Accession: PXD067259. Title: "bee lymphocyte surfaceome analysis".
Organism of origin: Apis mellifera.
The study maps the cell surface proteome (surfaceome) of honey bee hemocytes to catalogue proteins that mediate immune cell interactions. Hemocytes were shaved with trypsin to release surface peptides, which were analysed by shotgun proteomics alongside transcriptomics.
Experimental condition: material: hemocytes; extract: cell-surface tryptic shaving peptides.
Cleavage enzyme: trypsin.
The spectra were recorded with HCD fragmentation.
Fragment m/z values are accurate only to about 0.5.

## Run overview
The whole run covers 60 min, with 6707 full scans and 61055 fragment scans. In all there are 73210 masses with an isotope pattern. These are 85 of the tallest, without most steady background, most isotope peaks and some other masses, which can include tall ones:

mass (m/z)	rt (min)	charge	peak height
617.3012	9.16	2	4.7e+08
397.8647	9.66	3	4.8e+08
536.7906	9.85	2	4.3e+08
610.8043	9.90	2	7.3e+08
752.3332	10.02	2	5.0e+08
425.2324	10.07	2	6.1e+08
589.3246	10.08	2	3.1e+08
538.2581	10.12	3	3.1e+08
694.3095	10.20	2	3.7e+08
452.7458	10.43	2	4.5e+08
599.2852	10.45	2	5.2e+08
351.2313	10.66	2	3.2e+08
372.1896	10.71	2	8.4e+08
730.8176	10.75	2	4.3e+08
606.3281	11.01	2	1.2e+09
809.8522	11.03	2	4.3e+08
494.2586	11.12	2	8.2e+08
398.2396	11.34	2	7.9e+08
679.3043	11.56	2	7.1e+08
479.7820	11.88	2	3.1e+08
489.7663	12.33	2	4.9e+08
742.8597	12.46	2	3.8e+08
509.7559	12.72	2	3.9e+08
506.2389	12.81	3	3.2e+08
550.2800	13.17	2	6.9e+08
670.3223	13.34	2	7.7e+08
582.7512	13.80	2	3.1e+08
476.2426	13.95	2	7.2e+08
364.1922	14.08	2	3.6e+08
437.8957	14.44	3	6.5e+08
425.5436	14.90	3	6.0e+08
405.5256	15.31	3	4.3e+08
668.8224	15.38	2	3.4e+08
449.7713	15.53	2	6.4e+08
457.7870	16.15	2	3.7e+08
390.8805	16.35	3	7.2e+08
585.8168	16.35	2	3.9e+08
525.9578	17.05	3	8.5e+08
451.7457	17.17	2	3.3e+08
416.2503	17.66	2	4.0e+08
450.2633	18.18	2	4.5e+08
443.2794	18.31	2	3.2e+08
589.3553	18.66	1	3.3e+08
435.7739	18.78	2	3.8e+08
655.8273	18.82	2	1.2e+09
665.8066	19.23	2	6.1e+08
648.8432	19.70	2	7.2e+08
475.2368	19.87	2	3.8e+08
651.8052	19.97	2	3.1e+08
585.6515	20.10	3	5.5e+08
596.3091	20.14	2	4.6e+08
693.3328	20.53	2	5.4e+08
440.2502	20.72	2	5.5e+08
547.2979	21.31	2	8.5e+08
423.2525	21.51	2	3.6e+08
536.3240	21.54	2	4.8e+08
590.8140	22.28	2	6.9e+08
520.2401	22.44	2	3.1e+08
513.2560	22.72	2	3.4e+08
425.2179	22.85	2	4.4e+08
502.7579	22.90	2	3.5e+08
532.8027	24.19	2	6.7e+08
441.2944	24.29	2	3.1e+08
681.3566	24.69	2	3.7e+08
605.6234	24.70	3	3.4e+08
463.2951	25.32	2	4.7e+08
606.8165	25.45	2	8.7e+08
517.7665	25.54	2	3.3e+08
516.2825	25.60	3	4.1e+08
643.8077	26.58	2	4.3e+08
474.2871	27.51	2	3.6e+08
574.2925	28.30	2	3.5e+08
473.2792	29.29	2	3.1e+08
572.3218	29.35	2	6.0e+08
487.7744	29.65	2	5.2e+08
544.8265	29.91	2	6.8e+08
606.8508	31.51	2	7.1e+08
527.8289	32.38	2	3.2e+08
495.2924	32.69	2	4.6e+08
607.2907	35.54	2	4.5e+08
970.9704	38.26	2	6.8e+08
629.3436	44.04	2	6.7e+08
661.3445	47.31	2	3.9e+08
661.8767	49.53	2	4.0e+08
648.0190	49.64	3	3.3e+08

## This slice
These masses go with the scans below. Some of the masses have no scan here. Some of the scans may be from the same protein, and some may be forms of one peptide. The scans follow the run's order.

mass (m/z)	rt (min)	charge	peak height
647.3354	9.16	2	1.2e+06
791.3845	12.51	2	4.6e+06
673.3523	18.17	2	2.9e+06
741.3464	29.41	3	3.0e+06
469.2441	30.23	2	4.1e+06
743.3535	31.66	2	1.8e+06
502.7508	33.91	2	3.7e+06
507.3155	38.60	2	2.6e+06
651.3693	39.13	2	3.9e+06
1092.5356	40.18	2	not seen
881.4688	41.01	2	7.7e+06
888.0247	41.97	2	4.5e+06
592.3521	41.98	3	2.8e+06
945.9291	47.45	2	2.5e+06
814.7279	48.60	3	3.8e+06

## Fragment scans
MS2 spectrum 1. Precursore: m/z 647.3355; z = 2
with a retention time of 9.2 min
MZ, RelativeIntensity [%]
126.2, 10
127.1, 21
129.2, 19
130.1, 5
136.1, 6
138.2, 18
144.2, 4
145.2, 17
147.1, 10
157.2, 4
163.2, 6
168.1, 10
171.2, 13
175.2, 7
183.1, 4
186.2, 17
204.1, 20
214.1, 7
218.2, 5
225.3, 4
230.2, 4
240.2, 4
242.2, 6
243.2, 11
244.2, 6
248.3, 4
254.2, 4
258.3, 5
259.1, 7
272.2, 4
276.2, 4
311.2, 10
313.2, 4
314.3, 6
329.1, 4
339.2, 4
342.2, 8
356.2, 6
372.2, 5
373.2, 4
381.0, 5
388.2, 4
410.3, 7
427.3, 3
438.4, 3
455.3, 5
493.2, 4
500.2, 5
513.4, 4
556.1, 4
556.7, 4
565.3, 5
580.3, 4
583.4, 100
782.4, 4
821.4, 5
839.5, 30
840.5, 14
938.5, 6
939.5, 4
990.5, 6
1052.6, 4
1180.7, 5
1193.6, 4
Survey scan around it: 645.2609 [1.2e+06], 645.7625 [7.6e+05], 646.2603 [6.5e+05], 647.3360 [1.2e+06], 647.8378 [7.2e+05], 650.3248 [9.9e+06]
Hits:
1. IGANVGTTSSSATK | near certain
From: DnaJ homolog subfamily C member 5 isoform X1 (LOC724965, A0A7M7MUF5)
Interpreted peaks: y(1)-18 129.2 | y(1) 147.1 | b(2) 171.2 | a(3) 214.1 | y(2)-18 230.2 | b(3) 242.2 | y(2) 248.3 | b(4)-17 339.2 | b(4) 356.2 | y(4)-18 388.2 | a(5) 427.3 | b(5)-17 438.4 | b(5) 455.3 | y(5) 493.2 | y(6) 580.3 | y(8) 782.4 | y(9)-18 821.4 | y(9) 839.5 | y(9) isotope 840.5 | y(10) 938.5 | y(10) isotope 939.5 | y(11) 1052.6 | y(13) 1180.7

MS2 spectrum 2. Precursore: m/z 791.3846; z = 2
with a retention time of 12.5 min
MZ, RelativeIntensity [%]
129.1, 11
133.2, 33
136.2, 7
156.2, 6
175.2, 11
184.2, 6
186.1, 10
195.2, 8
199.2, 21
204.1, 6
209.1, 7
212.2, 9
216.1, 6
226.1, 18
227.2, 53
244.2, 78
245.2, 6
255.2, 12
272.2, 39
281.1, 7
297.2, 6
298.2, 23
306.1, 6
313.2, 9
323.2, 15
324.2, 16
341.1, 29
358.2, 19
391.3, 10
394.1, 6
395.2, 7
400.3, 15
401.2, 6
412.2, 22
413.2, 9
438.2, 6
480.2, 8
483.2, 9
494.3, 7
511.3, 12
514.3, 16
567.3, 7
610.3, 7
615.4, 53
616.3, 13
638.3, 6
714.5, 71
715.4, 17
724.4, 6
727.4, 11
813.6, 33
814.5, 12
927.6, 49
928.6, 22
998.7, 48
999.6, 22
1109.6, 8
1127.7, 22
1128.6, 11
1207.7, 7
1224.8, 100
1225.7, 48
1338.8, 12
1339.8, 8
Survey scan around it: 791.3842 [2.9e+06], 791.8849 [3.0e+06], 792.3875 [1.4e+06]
Hits:
1. DQNPEANVVTNQPR | near certain
From: DnaJ homolog subfamily C member 5 isoform X1 (LOC724965, A0A7M7MUF5)
Interpreted peaks: y(1) 175.2 | a(2) 216.1 | b(2)-18 226.1 | b(2)-17 227.2 | b(2) 244.2 | y(2)-17 255.2 | y(2) 272.2 | b(3)-17 341.1 | b(3) 358.2 | y(3) 400.3 | b(4)-17 438.2 | y(4) 514.3 | b(5)-17 567.3 | y(5) 615.4 | y(5) isotope 616.3 | b(6)-17 638.3 | y(6) 714.5 | y(6) isotope 715.4 | y(7) 813.6 | y(7) isotope 814.5 | y(8) 927.6 | y(8) isotope 928.6 | y(9) 998.7 | y(9) isotope 999.6 | y(10)-18 1109.6 | y(10) 1127.7 | y(10) isotope 1128.6 | y(11)-17 1207.7 | y(11) 1224.8 | y(11) isotope 1225.7 | y(12) 1338.8 | y(12) isotope 1339.8

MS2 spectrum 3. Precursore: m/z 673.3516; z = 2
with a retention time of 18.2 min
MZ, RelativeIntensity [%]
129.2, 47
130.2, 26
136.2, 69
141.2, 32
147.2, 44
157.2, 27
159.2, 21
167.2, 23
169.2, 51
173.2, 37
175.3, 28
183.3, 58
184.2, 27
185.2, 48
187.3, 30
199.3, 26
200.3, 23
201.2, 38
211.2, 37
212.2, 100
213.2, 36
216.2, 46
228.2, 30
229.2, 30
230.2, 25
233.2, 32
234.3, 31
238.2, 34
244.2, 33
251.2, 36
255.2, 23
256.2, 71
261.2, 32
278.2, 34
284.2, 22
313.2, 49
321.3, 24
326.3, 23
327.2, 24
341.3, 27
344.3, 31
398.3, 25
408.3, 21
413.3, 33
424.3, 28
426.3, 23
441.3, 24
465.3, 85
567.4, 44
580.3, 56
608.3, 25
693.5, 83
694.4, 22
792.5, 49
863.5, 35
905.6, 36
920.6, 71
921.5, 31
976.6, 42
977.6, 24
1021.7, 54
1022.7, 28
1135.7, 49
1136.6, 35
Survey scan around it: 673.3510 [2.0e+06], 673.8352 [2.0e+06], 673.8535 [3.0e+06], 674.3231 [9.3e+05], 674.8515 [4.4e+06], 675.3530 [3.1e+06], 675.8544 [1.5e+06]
Hits:
1. LPNTGAVLDGSSSK | near certain
From: Dyslexia-associated protein KIAA0319 (LOC411903, A0A7M7IEU7)
Interpreted peaks: y(1)-18 129.2 | y(1) 147.2 | a(2) 183.3 | b(2) 211.2 | y(2) 234.3 | y(3) 321.3 | a(4) 398.3 | y(4) or b(4)-18 408.3 | b(4) 426.3 | y(5) 465.3 | y(6) 580.3 | y(7) 693.5 | y(7) isotope 694.4 | y(8) 792.5 | y(9) 863.5 | y(10) 920.6 | y(10) isotope 921.5 | y(11) 1021.7 | y(11) isotope 1022.7 | y(12) 1135.7 | y(12) isotope 1136.6

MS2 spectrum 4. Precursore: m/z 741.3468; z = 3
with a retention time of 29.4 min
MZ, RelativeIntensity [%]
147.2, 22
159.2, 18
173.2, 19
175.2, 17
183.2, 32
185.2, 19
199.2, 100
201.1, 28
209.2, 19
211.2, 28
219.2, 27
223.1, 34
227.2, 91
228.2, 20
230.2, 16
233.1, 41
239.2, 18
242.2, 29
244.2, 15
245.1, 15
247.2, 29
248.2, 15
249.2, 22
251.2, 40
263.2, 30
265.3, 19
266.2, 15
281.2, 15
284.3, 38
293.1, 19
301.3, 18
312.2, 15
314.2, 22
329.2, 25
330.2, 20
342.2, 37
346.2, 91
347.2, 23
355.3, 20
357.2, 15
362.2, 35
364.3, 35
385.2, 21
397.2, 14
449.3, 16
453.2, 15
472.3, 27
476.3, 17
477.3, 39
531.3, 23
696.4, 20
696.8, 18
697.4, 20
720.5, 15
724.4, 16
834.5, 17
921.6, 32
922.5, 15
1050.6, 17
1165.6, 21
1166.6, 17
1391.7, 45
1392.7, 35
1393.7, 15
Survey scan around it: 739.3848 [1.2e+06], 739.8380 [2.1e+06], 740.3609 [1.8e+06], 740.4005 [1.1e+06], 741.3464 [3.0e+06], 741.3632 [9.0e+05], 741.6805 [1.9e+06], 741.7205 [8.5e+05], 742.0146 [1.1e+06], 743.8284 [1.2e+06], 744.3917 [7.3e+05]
Hits:
1. YSLLQPEPEDESNTFSTHK | near certain
From: Dyslexia-associated protein KIAA0319 (LOC411903, A0A7M7IEU7)
Interpreted peaks: y(1) 147.2 | a(2) 223.1 | b(2)-18 233.1 | b(2) 251.2 | y(2) 284.3 | b(3)-18 346.2 | b(3) 364.3 | y(3) 385.2 | y(4) 472.3 | b(4) 477.3 | y(12)^2+ 696.4 | y(6) 720.5 | y(7) 834.5 | y(8) 921.6 | y(8) isotope 922.5 | y(9) 1050.6 | y(10) 1165.6 | y(10) isotope 1166.6 | y(12) 1391.7 | y(12) isotope 1392.7

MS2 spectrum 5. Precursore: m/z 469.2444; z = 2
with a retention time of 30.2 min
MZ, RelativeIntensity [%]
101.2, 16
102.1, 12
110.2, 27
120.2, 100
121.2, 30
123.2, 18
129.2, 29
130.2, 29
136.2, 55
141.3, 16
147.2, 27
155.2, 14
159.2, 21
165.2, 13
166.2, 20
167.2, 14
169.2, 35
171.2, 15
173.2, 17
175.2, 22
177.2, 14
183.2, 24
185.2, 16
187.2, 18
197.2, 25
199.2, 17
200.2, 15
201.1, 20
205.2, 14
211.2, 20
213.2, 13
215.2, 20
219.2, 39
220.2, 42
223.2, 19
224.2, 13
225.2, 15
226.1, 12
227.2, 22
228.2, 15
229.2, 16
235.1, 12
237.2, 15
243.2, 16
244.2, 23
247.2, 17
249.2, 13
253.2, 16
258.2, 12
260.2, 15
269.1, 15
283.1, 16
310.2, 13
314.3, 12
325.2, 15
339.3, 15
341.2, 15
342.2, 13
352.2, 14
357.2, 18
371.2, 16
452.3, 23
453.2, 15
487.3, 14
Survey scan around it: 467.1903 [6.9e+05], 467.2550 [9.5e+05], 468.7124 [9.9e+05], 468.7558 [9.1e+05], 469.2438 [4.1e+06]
Hits: no reliable match

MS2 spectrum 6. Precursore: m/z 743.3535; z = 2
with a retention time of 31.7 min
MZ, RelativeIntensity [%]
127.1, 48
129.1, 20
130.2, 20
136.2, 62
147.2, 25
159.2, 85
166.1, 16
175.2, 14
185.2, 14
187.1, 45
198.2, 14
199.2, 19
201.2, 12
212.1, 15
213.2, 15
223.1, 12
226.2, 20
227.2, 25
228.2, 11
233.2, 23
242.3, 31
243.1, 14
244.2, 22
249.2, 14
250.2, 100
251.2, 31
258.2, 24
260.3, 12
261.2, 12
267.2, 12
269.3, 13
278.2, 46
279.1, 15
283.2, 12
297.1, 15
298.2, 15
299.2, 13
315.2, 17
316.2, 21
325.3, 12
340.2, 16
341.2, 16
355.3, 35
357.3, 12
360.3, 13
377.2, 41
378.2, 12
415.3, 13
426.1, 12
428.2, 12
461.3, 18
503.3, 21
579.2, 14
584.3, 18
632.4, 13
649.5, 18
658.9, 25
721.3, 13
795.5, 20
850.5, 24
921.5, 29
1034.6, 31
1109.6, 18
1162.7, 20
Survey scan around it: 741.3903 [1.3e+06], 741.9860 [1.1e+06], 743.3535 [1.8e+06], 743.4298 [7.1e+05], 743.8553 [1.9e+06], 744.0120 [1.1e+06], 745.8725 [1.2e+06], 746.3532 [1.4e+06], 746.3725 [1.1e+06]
Hits:
1. NYVWQYENEIK | very likely
From: Small ribosomal subunit protein mS39 (LOC113218580, A0A7M7MU64)
Interpreted peaks: y(1)-18 129.1 | Y immonium 136.2 | y(1) 147.2 | W immonium 159.2 | y(2)-18 242.3 | a(2) 250.2 | y(2) 260.3 | b(2) 278.2 | b(3)-17 360.3 | b(3) 377.2 | b(3) isotope 378.2 | y(4) 503.3 | y(5) 632.4 | y(6) 795.5 | y(8) 1109.6

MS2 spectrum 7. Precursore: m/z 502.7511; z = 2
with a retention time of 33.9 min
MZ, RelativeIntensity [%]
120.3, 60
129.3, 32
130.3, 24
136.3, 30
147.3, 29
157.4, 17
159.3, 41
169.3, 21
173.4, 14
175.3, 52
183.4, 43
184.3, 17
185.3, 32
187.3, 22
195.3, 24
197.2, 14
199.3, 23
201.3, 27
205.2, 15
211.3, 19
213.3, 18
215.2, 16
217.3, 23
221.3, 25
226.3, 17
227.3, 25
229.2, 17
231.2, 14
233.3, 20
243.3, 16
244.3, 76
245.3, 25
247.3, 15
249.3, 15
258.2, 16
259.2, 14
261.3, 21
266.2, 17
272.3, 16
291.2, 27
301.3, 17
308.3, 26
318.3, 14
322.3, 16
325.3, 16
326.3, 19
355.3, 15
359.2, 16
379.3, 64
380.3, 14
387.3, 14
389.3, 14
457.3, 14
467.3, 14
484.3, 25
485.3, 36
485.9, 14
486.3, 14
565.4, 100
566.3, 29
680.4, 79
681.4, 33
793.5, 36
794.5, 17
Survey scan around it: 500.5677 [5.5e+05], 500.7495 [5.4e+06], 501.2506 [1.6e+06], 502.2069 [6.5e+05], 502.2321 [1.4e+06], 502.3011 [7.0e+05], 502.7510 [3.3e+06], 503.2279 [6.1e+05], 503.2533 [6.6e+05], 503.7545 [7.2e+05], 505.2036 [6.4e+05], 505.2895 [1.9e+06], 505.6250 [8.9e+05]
Hits:
1. NPLDWGFR | near certain
From: Uncharacterized protein LOC100578084 (LOC100578084, A0A7M7GT54)
Interpreted peaks: F immonium 120.3 | W immonium 159.3 | y(1) 175.3 | b(3)-17 308.3 | y(2) 322.3 | b(3) 325.3 | y(3) 379.3 | y(3) isotope 380.3 | y(4) 565.4 | y(4) isotope 566.3 | y(5) 680.4 | y(5) isotope 681.4 | y(6) 793.5 | y(6) isotope 794.5

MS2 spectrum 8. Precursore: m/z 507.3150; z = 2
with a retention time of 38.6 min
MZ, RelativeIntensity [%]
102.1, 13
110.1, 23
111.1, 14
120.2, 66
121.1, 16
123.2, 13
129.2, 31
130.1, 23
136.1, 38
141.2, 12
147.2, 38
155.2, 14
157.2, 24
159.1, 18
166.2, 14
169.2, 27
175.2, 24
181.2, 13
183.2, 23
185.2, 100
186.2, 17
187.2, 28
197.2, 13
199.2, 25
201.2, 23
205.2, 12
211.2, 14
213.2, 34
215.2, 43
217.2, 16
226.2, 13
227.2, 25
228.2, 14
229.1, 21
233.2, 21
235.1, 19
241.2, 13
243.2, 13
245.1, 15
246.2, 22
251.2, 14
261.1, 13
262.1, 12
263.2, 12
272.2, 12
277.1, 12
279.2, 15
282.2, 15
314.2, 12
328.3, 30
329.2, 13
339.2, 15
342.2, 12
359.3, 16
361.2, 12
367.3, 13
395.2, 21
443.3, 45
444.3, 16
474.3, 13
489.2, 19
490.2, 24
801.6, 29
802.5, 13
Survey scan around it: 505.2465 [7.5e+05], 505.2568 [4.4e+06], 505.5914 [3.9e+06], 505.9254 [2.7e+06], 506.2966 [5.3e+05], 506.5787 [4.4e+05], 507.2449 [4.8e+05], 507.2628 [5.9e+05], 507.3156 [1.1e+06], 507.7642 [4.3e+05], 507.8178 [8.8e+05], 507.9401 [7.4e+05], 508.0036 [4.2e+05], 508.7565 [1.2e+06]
Hits:
1. IVDVIDIVK | very likely
From: Protein retinal degeneration B isoform X1 (409865, A0A7M7IGJ7)
Interpreted peaks: y(1)-18 129.2 | y(1) 147.2 | a(2) 185.2 | b(2) 213.2 | y(2) 246.2 | b(3) 328.3 | y(3) 359.3 | y(4) 474.3 | y(7) 801.6 | y(7) isotope 802.5

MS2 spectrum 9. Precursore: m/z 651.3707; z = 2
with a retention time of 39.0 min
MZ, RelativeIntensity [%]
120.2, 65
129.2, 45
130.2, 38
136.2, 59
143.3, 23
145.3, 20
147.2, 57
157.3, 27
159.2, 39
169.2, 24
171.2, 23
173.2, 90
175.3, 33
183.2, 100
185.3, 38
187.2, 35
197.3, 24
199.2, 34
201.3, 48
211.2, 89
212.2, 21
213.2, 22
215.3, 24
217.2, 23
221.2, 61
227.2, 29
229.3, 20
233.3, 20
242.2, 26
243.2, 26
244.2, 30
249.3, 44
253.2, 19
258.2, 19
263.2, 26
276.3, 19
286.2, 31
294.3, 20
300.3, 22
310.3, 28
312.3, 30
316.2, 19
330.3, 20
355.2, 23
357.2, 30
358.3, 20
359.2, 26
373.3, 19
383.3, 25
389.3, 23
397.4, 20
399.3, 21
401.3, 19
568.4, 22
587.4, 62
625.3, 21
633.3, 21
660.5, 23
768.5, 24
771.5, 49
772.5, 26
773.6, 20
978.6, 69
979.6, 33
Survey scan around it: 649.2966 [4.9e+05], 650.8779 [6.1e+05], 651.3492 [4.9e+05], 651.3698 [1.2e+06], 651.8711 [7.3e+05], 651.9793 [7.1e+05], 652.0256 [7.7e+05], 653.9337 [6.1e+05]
Hits:
1. IPLPLTVEEYK | very likely
From: Protein retinal degeneration B isoform X1 (409865, A0A7M7IGJ7)
Interpreted peaks: y(1)-18 129.2 | Y immonium 136.2 | y(1) 147.2 | a(2) 183.2 | b(2) 211.2 | y(2) 310.3 | y(4) 568.4 | y(6) 768.5 | y(8) 978.6 | y(8) isotope 979.6

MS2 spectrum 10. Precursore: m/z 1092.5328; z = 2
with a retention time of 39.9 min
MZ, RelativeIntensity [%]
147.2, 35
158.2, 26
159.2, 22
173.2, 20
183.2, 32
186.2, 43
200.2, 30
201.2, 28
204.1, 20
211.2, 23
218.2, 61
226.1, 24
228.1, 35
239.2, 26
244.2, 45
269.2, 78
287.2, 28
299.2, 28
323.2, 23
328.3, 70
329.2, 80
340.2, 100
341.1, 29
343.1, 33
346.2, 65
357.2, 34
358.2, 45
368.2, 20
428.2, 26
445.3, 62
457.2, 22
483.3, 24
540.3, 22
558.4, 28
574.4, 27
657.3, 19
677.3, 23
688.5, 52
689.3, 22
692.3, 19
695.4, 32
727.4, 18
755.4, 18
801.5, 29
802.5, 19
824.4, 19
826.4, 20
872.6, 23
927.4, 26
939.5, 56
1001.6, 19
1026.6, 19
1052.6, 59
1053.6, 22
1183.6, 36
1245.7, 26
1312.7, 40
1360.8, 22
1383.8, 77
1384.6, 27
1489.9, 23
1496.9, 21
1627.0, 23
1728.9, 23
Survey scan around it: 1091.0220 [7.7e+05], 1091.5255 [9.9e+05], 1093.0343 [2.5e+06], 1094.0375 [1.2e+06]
Hits:
1. NATAVTHEDLMEAINEVQAK | near certain
From: 26S proteasome regulatory subunit 6A-B (409198, A0A7M7R3D7)
Interpreted peaks: y(1) 147.2 | a(2) 158.2 | b(2) 186.2 | y(2)-18 200.2 | y(2) 218.2 | b(3)-18 269.2 | b(3) 287.2 | y(3)-18 328.3 | y(3)-17 329.2 | b(4)-18 340.2 | y(3) 346.2 | b(4) 358.2 | y(4)-17 428.2 | y(4) 445.3 | b(5) 457.2 | b(6)-18 540.3 | b(6) 558.4 | y(5) 574.4 | b(7)-18 677.3 | y(6) 688.5 | y(6) isotope 689.3 | b(7) 695.4 | y(7) 801.5 | b(8) 824.4 | y(8) 872.6 | b(9) 939.5 | y(9) 1001.6 | y(19)-18^2+ 1026.6 | b(10) 1052.6 | b(10) isotope 1053.6 | b(11) 1183.6 | y(11) 1245.7 | b(12) 1312.7 | y(12) 1360.8 | b(13) 1383.8 | b(13) isotope 1384.6 | y(13) 1489.9 | b(14) 1496.9 | y(14) 1627.0

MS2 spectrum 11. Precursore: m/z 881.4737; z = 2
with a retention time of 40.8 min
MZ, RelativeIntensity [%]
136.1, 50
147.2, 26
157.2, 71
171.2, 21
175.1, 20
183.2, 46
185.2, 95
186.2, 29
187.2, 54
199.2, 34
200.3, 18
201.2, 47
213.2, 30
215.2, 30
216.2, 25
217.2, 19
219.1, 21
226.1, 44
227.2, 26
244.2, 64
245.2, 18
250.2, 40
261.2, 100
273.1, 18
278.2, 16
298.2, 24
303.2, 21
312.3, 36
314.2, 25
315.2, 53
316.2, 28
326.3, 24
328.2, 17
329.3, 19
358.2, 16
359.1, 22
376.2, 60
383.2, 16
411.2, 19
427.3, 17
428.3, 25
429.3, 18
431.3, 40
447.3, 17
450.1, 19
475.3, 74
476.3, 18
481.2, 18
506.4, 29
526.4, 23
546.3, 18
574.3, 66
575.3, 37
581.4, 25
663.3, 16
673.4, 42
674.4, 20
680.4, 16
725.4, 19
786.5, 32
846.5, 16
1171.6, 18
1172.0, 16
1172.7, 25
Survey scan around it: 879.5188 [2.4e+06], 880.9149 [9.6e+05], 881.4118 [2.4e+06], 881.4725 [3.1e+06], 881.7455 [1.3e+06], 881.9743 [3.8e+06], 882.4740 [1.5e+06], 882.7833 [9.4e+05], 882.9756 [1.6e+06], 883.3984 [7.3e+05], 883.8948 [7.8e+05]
Hits:
1. IAENYGNTLLVVVDNK | near certain
From: ER membrane protein complex subunit 8/9 homolog (LOC552372, A0A7M7RAT6)
Interpreted peaks: Y immonium 136.1 | y(1) 147.2 | a(2) 157.2 | b(2) 185.2 | y(2) 261.2 | b(3) 314.2 | y(3)-18 358.2 | y(3)-17 359.1 | y(3) 376.2 | b(4)-17 411.2 | b(4) 428.3 | y(4) 475.3 | y(4) isotope 476.3 | y(5) or b(5)-17 574.3 | y(6) 673.4 | y(6) isotope 674.4 | y(7) 786.5 | b(8)-17 846.5 | y(11) or b(11)-17 1171.6

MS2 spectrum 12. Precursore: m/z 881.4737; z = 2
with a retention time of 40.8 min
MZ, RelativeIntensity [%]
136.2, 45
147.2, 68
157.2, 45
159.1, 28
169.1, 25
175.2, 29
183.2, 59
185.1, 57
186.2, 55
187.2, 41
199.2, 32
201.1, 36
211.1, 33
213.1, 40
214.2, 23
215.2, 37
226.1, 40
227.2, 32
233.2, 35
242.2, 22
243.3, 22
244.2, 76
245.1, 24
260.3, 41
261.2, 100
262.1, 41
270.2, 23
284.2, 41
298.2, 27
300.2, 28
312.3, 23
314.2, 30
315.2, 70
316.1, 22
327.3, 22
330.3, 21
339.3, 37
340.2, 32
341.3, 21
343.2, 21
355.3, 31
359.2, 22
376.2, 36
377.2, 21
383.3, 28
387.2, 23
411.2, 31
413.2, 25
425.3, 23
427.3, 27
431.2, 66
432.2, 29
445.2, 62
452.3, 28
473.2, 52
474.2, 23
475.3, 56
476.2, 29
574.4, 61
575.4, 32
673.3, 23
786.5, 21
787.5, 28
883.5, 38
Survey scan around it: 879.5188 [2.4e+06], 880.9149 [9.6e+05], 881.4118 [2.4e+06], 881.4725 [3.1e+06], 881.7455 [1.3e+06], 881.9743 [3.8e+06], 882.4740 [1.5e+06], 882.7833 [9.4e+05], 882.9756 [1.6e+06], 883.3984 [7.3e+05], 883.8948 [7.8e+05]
The same precursor as scan 11 and at about the same time. Recurring here: that scan's b(2), b(3), y(1), y(2), y(3), y(4), y(6) and y(7).
Hits:
1. IAENYGNTLLVVVDNK | near certain
From: ER membrane protein complex subunit 8/9 homolog (LOC552372, A0A7M7RAT6)
Interpreted peaks: Y immonium 136.2 | y(1) 147.2 | a(2) 157.2 | b(2) 185.1 | y(2) 261.2 | b(3) 314.2 | y(3)-17 359.2 | y(3) 376.2 | b(4)-17 411.2 | y(4) 475.3 | y(5) 574.4 | y(6) 673.3 | y(7) 786.5

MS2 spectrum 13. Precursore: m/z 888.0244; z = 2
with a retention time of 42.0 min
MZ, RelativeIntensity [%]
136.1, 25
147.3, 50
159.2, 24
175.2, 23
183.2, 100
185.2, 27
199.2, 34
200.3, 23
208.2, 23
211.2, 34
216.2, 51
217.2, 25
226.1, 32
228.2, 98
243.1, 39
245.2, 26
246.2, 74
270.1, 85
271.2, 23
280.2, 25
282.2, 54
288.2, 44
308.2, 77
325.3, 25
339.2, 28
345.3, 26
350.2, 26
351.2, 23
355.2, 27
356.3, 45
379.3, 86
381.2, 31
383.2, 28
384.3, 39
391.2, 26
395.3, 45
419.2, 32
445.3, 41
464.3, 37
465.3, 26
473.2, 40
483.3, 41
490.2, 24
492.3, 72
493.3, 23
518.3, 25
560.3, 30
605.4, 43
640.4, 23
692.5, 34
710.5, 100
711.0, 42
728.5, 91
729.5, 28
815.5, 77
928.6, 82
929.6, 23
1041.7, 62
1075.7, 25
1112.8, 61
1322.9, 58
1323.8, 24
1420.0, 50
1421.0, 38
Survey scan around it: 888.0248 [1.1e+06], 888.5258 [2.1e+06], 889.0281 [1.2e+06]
Hits:
1. INQPPIAIISPASQVVK | near certain
From: Dyslexia-associated protein KIAA0319 (LOC411903, A0A7M7IEU7)
Interpreted peaks: y(1) 147.3 | b(2)-17 211.2 | b(2) 228.2 | y(2) 246.2 | b(3)-17 339.2 | y(3) 345.3 | b(3) 356.3 | y(5) 560.3 | y(14)^2+ or y(7)-18 710.5 | y(7) 728.5 | y(7) isotope 729.5 | y(8) 815.5 | y(9) 928.6 | y(9) isotope 929.6 | y(10) 1041.7 | y(11) 1112.8 | y(13) 1322.9 | y(13) isotope 1323.8 | y(14) 1420.0 | y(14) isotope 1421.0

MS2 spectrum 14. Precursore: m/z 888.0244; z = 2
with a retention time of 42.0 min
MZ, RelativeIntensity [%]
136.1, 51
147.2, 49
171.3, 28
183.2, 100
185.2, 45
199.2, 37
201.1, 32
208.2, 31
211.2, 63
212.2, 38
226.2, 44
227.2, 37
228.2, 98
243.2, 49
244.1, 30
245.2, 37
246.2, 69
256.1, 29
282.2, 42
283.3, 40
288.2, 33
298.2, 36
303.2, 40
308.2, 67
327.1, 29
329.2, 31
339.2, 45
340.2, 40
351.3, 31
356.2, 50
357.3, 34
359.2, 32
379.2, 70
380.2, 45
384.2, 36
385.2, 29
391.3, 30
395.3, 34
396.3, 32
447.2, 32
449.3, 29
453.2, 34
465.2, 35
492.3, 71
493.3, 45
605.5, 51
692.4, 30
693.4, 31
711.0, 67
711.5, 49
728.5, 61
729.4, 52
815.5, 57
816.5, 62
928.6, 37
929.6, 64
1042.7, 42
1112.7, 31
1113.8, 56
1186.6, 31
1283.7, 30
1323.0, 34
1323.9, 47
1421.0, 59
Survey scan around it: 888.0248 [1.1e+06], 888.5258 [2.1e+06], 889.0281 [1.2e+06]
Same precursor as scan 13 and at about the same time. Shared peaks include that scan's b(3), y(1), y(2), y(7), y(8), y(9), y(11) and y(13).
Hits:
1. INQPPIAIISPASQVVK | near certain
From: Dyslexia-associated protein KIAA0319 (LOC411903, A0A7M7IEU7)
Interpreted peaks: y(1) 147.2 | b(2)-17 211.2 | b(2) 228.2 | y(2) 246.2 | b(3) 356.2 | b(4) 453.2 | y(7) 728.5 | y(8) 815.5 | y(9) 928.6 | y(11) 1112.7 | y(13) 1323.0

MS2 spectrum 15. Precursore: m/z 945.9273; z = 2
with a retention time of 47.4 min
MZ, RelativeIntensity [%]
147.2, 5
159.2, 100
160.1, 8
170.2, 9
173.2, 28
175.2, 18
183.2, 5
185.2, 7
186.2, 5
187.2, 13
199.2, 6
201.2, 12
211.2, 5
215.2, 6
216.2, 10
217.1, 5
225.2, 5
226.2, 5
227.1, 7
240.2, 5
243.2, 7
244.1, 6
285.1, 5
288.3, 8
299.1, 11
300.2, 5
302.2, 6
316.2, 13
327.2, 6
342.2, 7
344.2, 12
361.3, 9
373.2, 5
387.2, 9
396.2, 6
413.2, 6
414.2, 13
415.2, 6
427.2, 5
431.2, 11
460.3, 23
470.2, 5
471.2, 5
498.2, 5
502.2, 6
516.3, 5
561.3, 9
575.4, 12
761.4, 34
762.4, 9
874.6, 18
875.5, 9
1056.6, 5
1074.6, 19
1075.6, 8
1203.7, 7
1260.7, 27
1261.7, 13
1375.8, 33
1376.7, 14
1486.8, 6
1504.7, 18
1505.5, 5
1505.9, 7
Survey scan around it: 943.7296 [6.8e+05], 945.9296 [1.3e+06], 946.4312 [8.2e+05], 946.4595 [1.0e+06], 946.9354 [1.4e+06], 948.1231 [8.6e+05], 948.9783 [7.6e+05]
Hits:
1. SLWEDGEEALGEDVWR | near certain
From: 26S proteasome regulatory subunit 6A-B (409198, A0A7M7R3D7)
Interpreted peaks: W immonium 159.2 | a(2) 173.2 | y(1) 175.2 | b(2)-18 183.2 | b(2) 201.2 | y(2)-17 344.2 | y(2) 361.3 | b(3) 387.2 | y(3) 460.3 | b(4)-18 498.2 | b(4) 516.3 | y(4) 575.4 | y(6) 761.4 | y(6) isotope 762.4 | y(7) 874.6 | y(7) isotope 875.5 | y(9)-18 1056.6 | y(9) 1074.6 | y(9) isotope 1075.6 | y(10) 1203.7 | y(11) 1260.7 | y(11) isotope 1261.7 | y(12) 1375.8 | y(12) isotope 1376.7 | y(13)-18 1486.8 | y(13) 1504.7

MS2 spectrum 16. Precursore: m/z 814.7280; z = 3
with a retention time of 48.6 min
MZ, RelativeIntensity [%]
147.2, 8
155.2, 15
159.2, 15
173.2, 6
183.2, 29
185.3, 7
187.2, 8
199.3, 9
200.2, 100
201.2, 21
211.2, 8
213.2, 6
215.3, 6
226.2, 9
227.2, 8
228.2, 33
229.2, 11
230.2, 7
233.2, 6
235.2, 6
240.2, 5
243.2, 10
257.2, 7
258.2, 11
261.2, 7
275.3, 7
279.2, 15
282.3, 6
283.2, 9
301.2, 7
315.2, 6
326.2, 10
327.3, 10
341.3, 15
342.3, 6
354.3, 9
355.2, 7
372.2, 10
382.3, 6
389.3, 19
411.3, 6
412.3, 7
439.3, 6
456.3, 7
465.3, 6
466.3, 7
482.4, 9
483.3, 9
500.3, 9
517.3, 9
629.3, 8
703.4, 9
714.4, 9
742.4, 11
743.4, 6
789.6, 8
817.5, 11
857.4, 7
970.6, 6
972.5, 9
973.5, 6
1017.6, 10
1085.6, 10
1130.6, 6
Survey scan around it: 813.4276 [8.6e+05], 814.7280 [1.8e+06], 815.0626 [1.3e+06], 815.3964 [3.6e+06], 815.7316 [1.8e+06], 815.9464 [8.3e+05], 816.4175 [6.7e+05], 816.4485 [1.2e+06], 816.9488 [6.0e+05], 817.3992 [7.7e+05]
Hits:
1. NLIDFDNHLDDISLNWQNQK | near certain
From: ER membrane protein complex subunit 8/9 homolog (LOC552372, A0A7M7RAT6)
Interpreted peaks: y(1) 147.2 | W immonium 159.2 | a(2) 200.2 | b(2)-17 211.2 | b(2) 228.2 | y(2)-18 257.2 | y(2)-17 258.2 | y(2) 275.3 | b(3) 341.3 | y(3) 389.3 | b(4)-17 439.3 | b(4) 456.3 | y(4)-17 500.3 | y(4) 517.3 | y(5) 703.4 | y(6) 817.5 | y(8) 1017.6 | y(9) 1130.6

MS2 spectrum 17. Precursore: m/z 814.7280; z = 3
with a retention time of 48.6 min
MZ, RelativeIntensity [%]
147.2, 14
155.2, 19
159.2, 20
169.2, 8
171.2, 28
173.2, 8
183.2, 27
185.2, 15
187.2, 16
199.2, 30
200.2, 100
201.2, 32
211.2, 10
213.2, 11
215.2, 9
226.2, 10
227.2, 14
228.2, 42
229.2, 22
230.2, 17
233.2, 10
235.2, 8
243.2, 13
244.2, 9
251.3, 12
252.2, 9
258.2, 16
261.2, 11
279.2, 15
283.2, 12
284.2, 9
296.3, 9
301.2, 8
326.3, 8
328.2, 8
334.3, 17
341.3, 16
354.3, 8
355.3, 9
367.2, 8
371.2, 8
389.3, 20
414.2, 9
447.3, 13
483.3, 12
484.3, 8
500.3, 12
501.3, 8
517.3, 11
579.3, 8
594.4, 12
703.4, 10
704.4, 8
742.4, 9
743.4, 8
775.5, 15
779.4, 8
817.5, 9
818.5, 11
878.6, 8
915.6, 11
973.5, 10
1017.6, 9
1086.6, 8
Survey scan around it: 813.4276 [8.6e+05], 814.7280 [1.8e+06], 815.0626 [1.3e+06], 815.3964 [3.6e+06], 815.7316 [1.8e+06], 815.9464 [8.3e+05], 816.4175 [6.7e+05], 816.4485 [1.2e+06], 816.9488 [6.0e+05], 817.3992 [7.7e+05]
Same precursor as scan 16 and at about the same time. Recurring here: scan 16's b(2), b(3), y(1), y(3), y(4), y(5), y(6) and y(8).
Hits:
1. NLIDFDNHLDDISLNWQNQK | very likely
From: ER membrane protein complex subunit 8/9 homolog (LOC552372, A0A7M7RAT6)
Interpreted peaks: y(1) 147.2 | W immonium 159.2 | a(2) 200.2 | b(2)-17 211.2 | b(2) 228.2 | y(2)-17 258.2 | b(3) 341.3 | y(3)-18 371.2 | y(3) 389.3 | y(4) 517.3 | y(5) 703.4 | y(6) 817.5 | y(8) 1017.6

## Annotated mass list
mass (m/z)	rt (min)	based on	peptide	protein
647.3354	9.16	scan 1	IGANVGTTSSSATK	DnaJ homolog subfamily C member 5 isoform X1 (A0A7M7MUF5)
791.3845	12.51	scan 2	DQNPEANVVTNQPR	DnaJ homolog subfamily C member 5 isoform X1 (A0A7M7MUF5)
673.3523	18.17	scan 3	LPNTGAVLDGSSSK	Dyslexia-associated protein KIAA0319 (A0A7M7IEU7)
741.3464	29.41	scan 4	YSLLQPEPEDESNTFSTHK	Dyslexia-associated protein KIAA0319 (A0A7M7IEU7)
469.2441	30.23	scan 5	unassigned	-
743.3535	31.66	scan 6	NYVWQYENEIK	Small ribosomal subunit protein mS39 (A0A7M7MU64)
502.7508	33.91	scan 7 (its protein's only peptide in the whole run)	NPLDWGFR	Uncharacterized protein LOC100578084 (A0A7M7GT54) (rests on one peptide)
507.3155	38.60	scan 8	IVDVIDIVK	Protein retinal degeneration B isoform X1 (A0A7M7IGJ7)
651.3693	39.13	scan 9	IPLPLTVEEYK	Protein retinal degeneration B isoform X1 (A0A7M7IGJ7)
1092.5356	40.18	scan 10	NATAVTHEDLMEAINEVQAK	26S proteasome regulatory subunit 6A-B (A0A7M7R3D7)
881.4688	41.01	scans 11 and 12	IAENYGNTLLVVVDNK	ER membrane protein complex subunit 8/9 homolog (A0A7M7RAT6)
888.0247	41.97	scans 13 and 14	INQPPIAIISPASQVVK	Dyslexia-associated protein KIAA0319 (A0A7M7IEU7)
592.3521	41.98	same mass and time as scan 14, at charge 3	INQPPIAIISPASQVVK	Dyslexia-associated protein KIAA0319 (A0A7M7IEU7)
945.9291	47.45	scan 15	SLWEDGEEALGEDVWR	26S proteasome regulatory subunit 6A-B (A0A7M7R3D7)
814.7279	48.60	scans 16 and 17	NLIDFDNHLDDISLNWQNQK	ER membrane protein complex subunit 8/9 homolog (A0A7M7RAT6)

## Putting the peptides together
- Scans 1 and 2: 2 peptides of DnaJ homolog subfamily C member 5 isoform X1 (LOC724965, A0A7M7MUF5). These scans cover residues 150-163 and 229-242 of its 243 residues.
- Scans 3, 4, 13 and 14: 3 peptides of Dyslexia-associated protein KIAA0319 (LOC411903, A0A7M7IEU7). These scans cover residues 321-351 and 890-908 of its 952 residues.
- Scans 8 and 9: 2 peptides of Protein retinal degeneration B isoform X1 (409865, A0A7M7IGJ7). These scans cover residues 8-18 and 137-145 of its 1270 residues.
- Scans 10 and 15: 2 peptides of 26S proteasome regulatory subunit 6A-B (409198, A0A7M7R3D7). These scans cover residues 8-23 and 400-419 of its 428 residues.
- Scans 11, 12, 16 and 17: 2 peptides of ER membrane protein complex subunit 8/9 homolog (LOC552372, A0A7M7RAT6). These scans cover residues 108-123 and 175-194 of its 207 residues.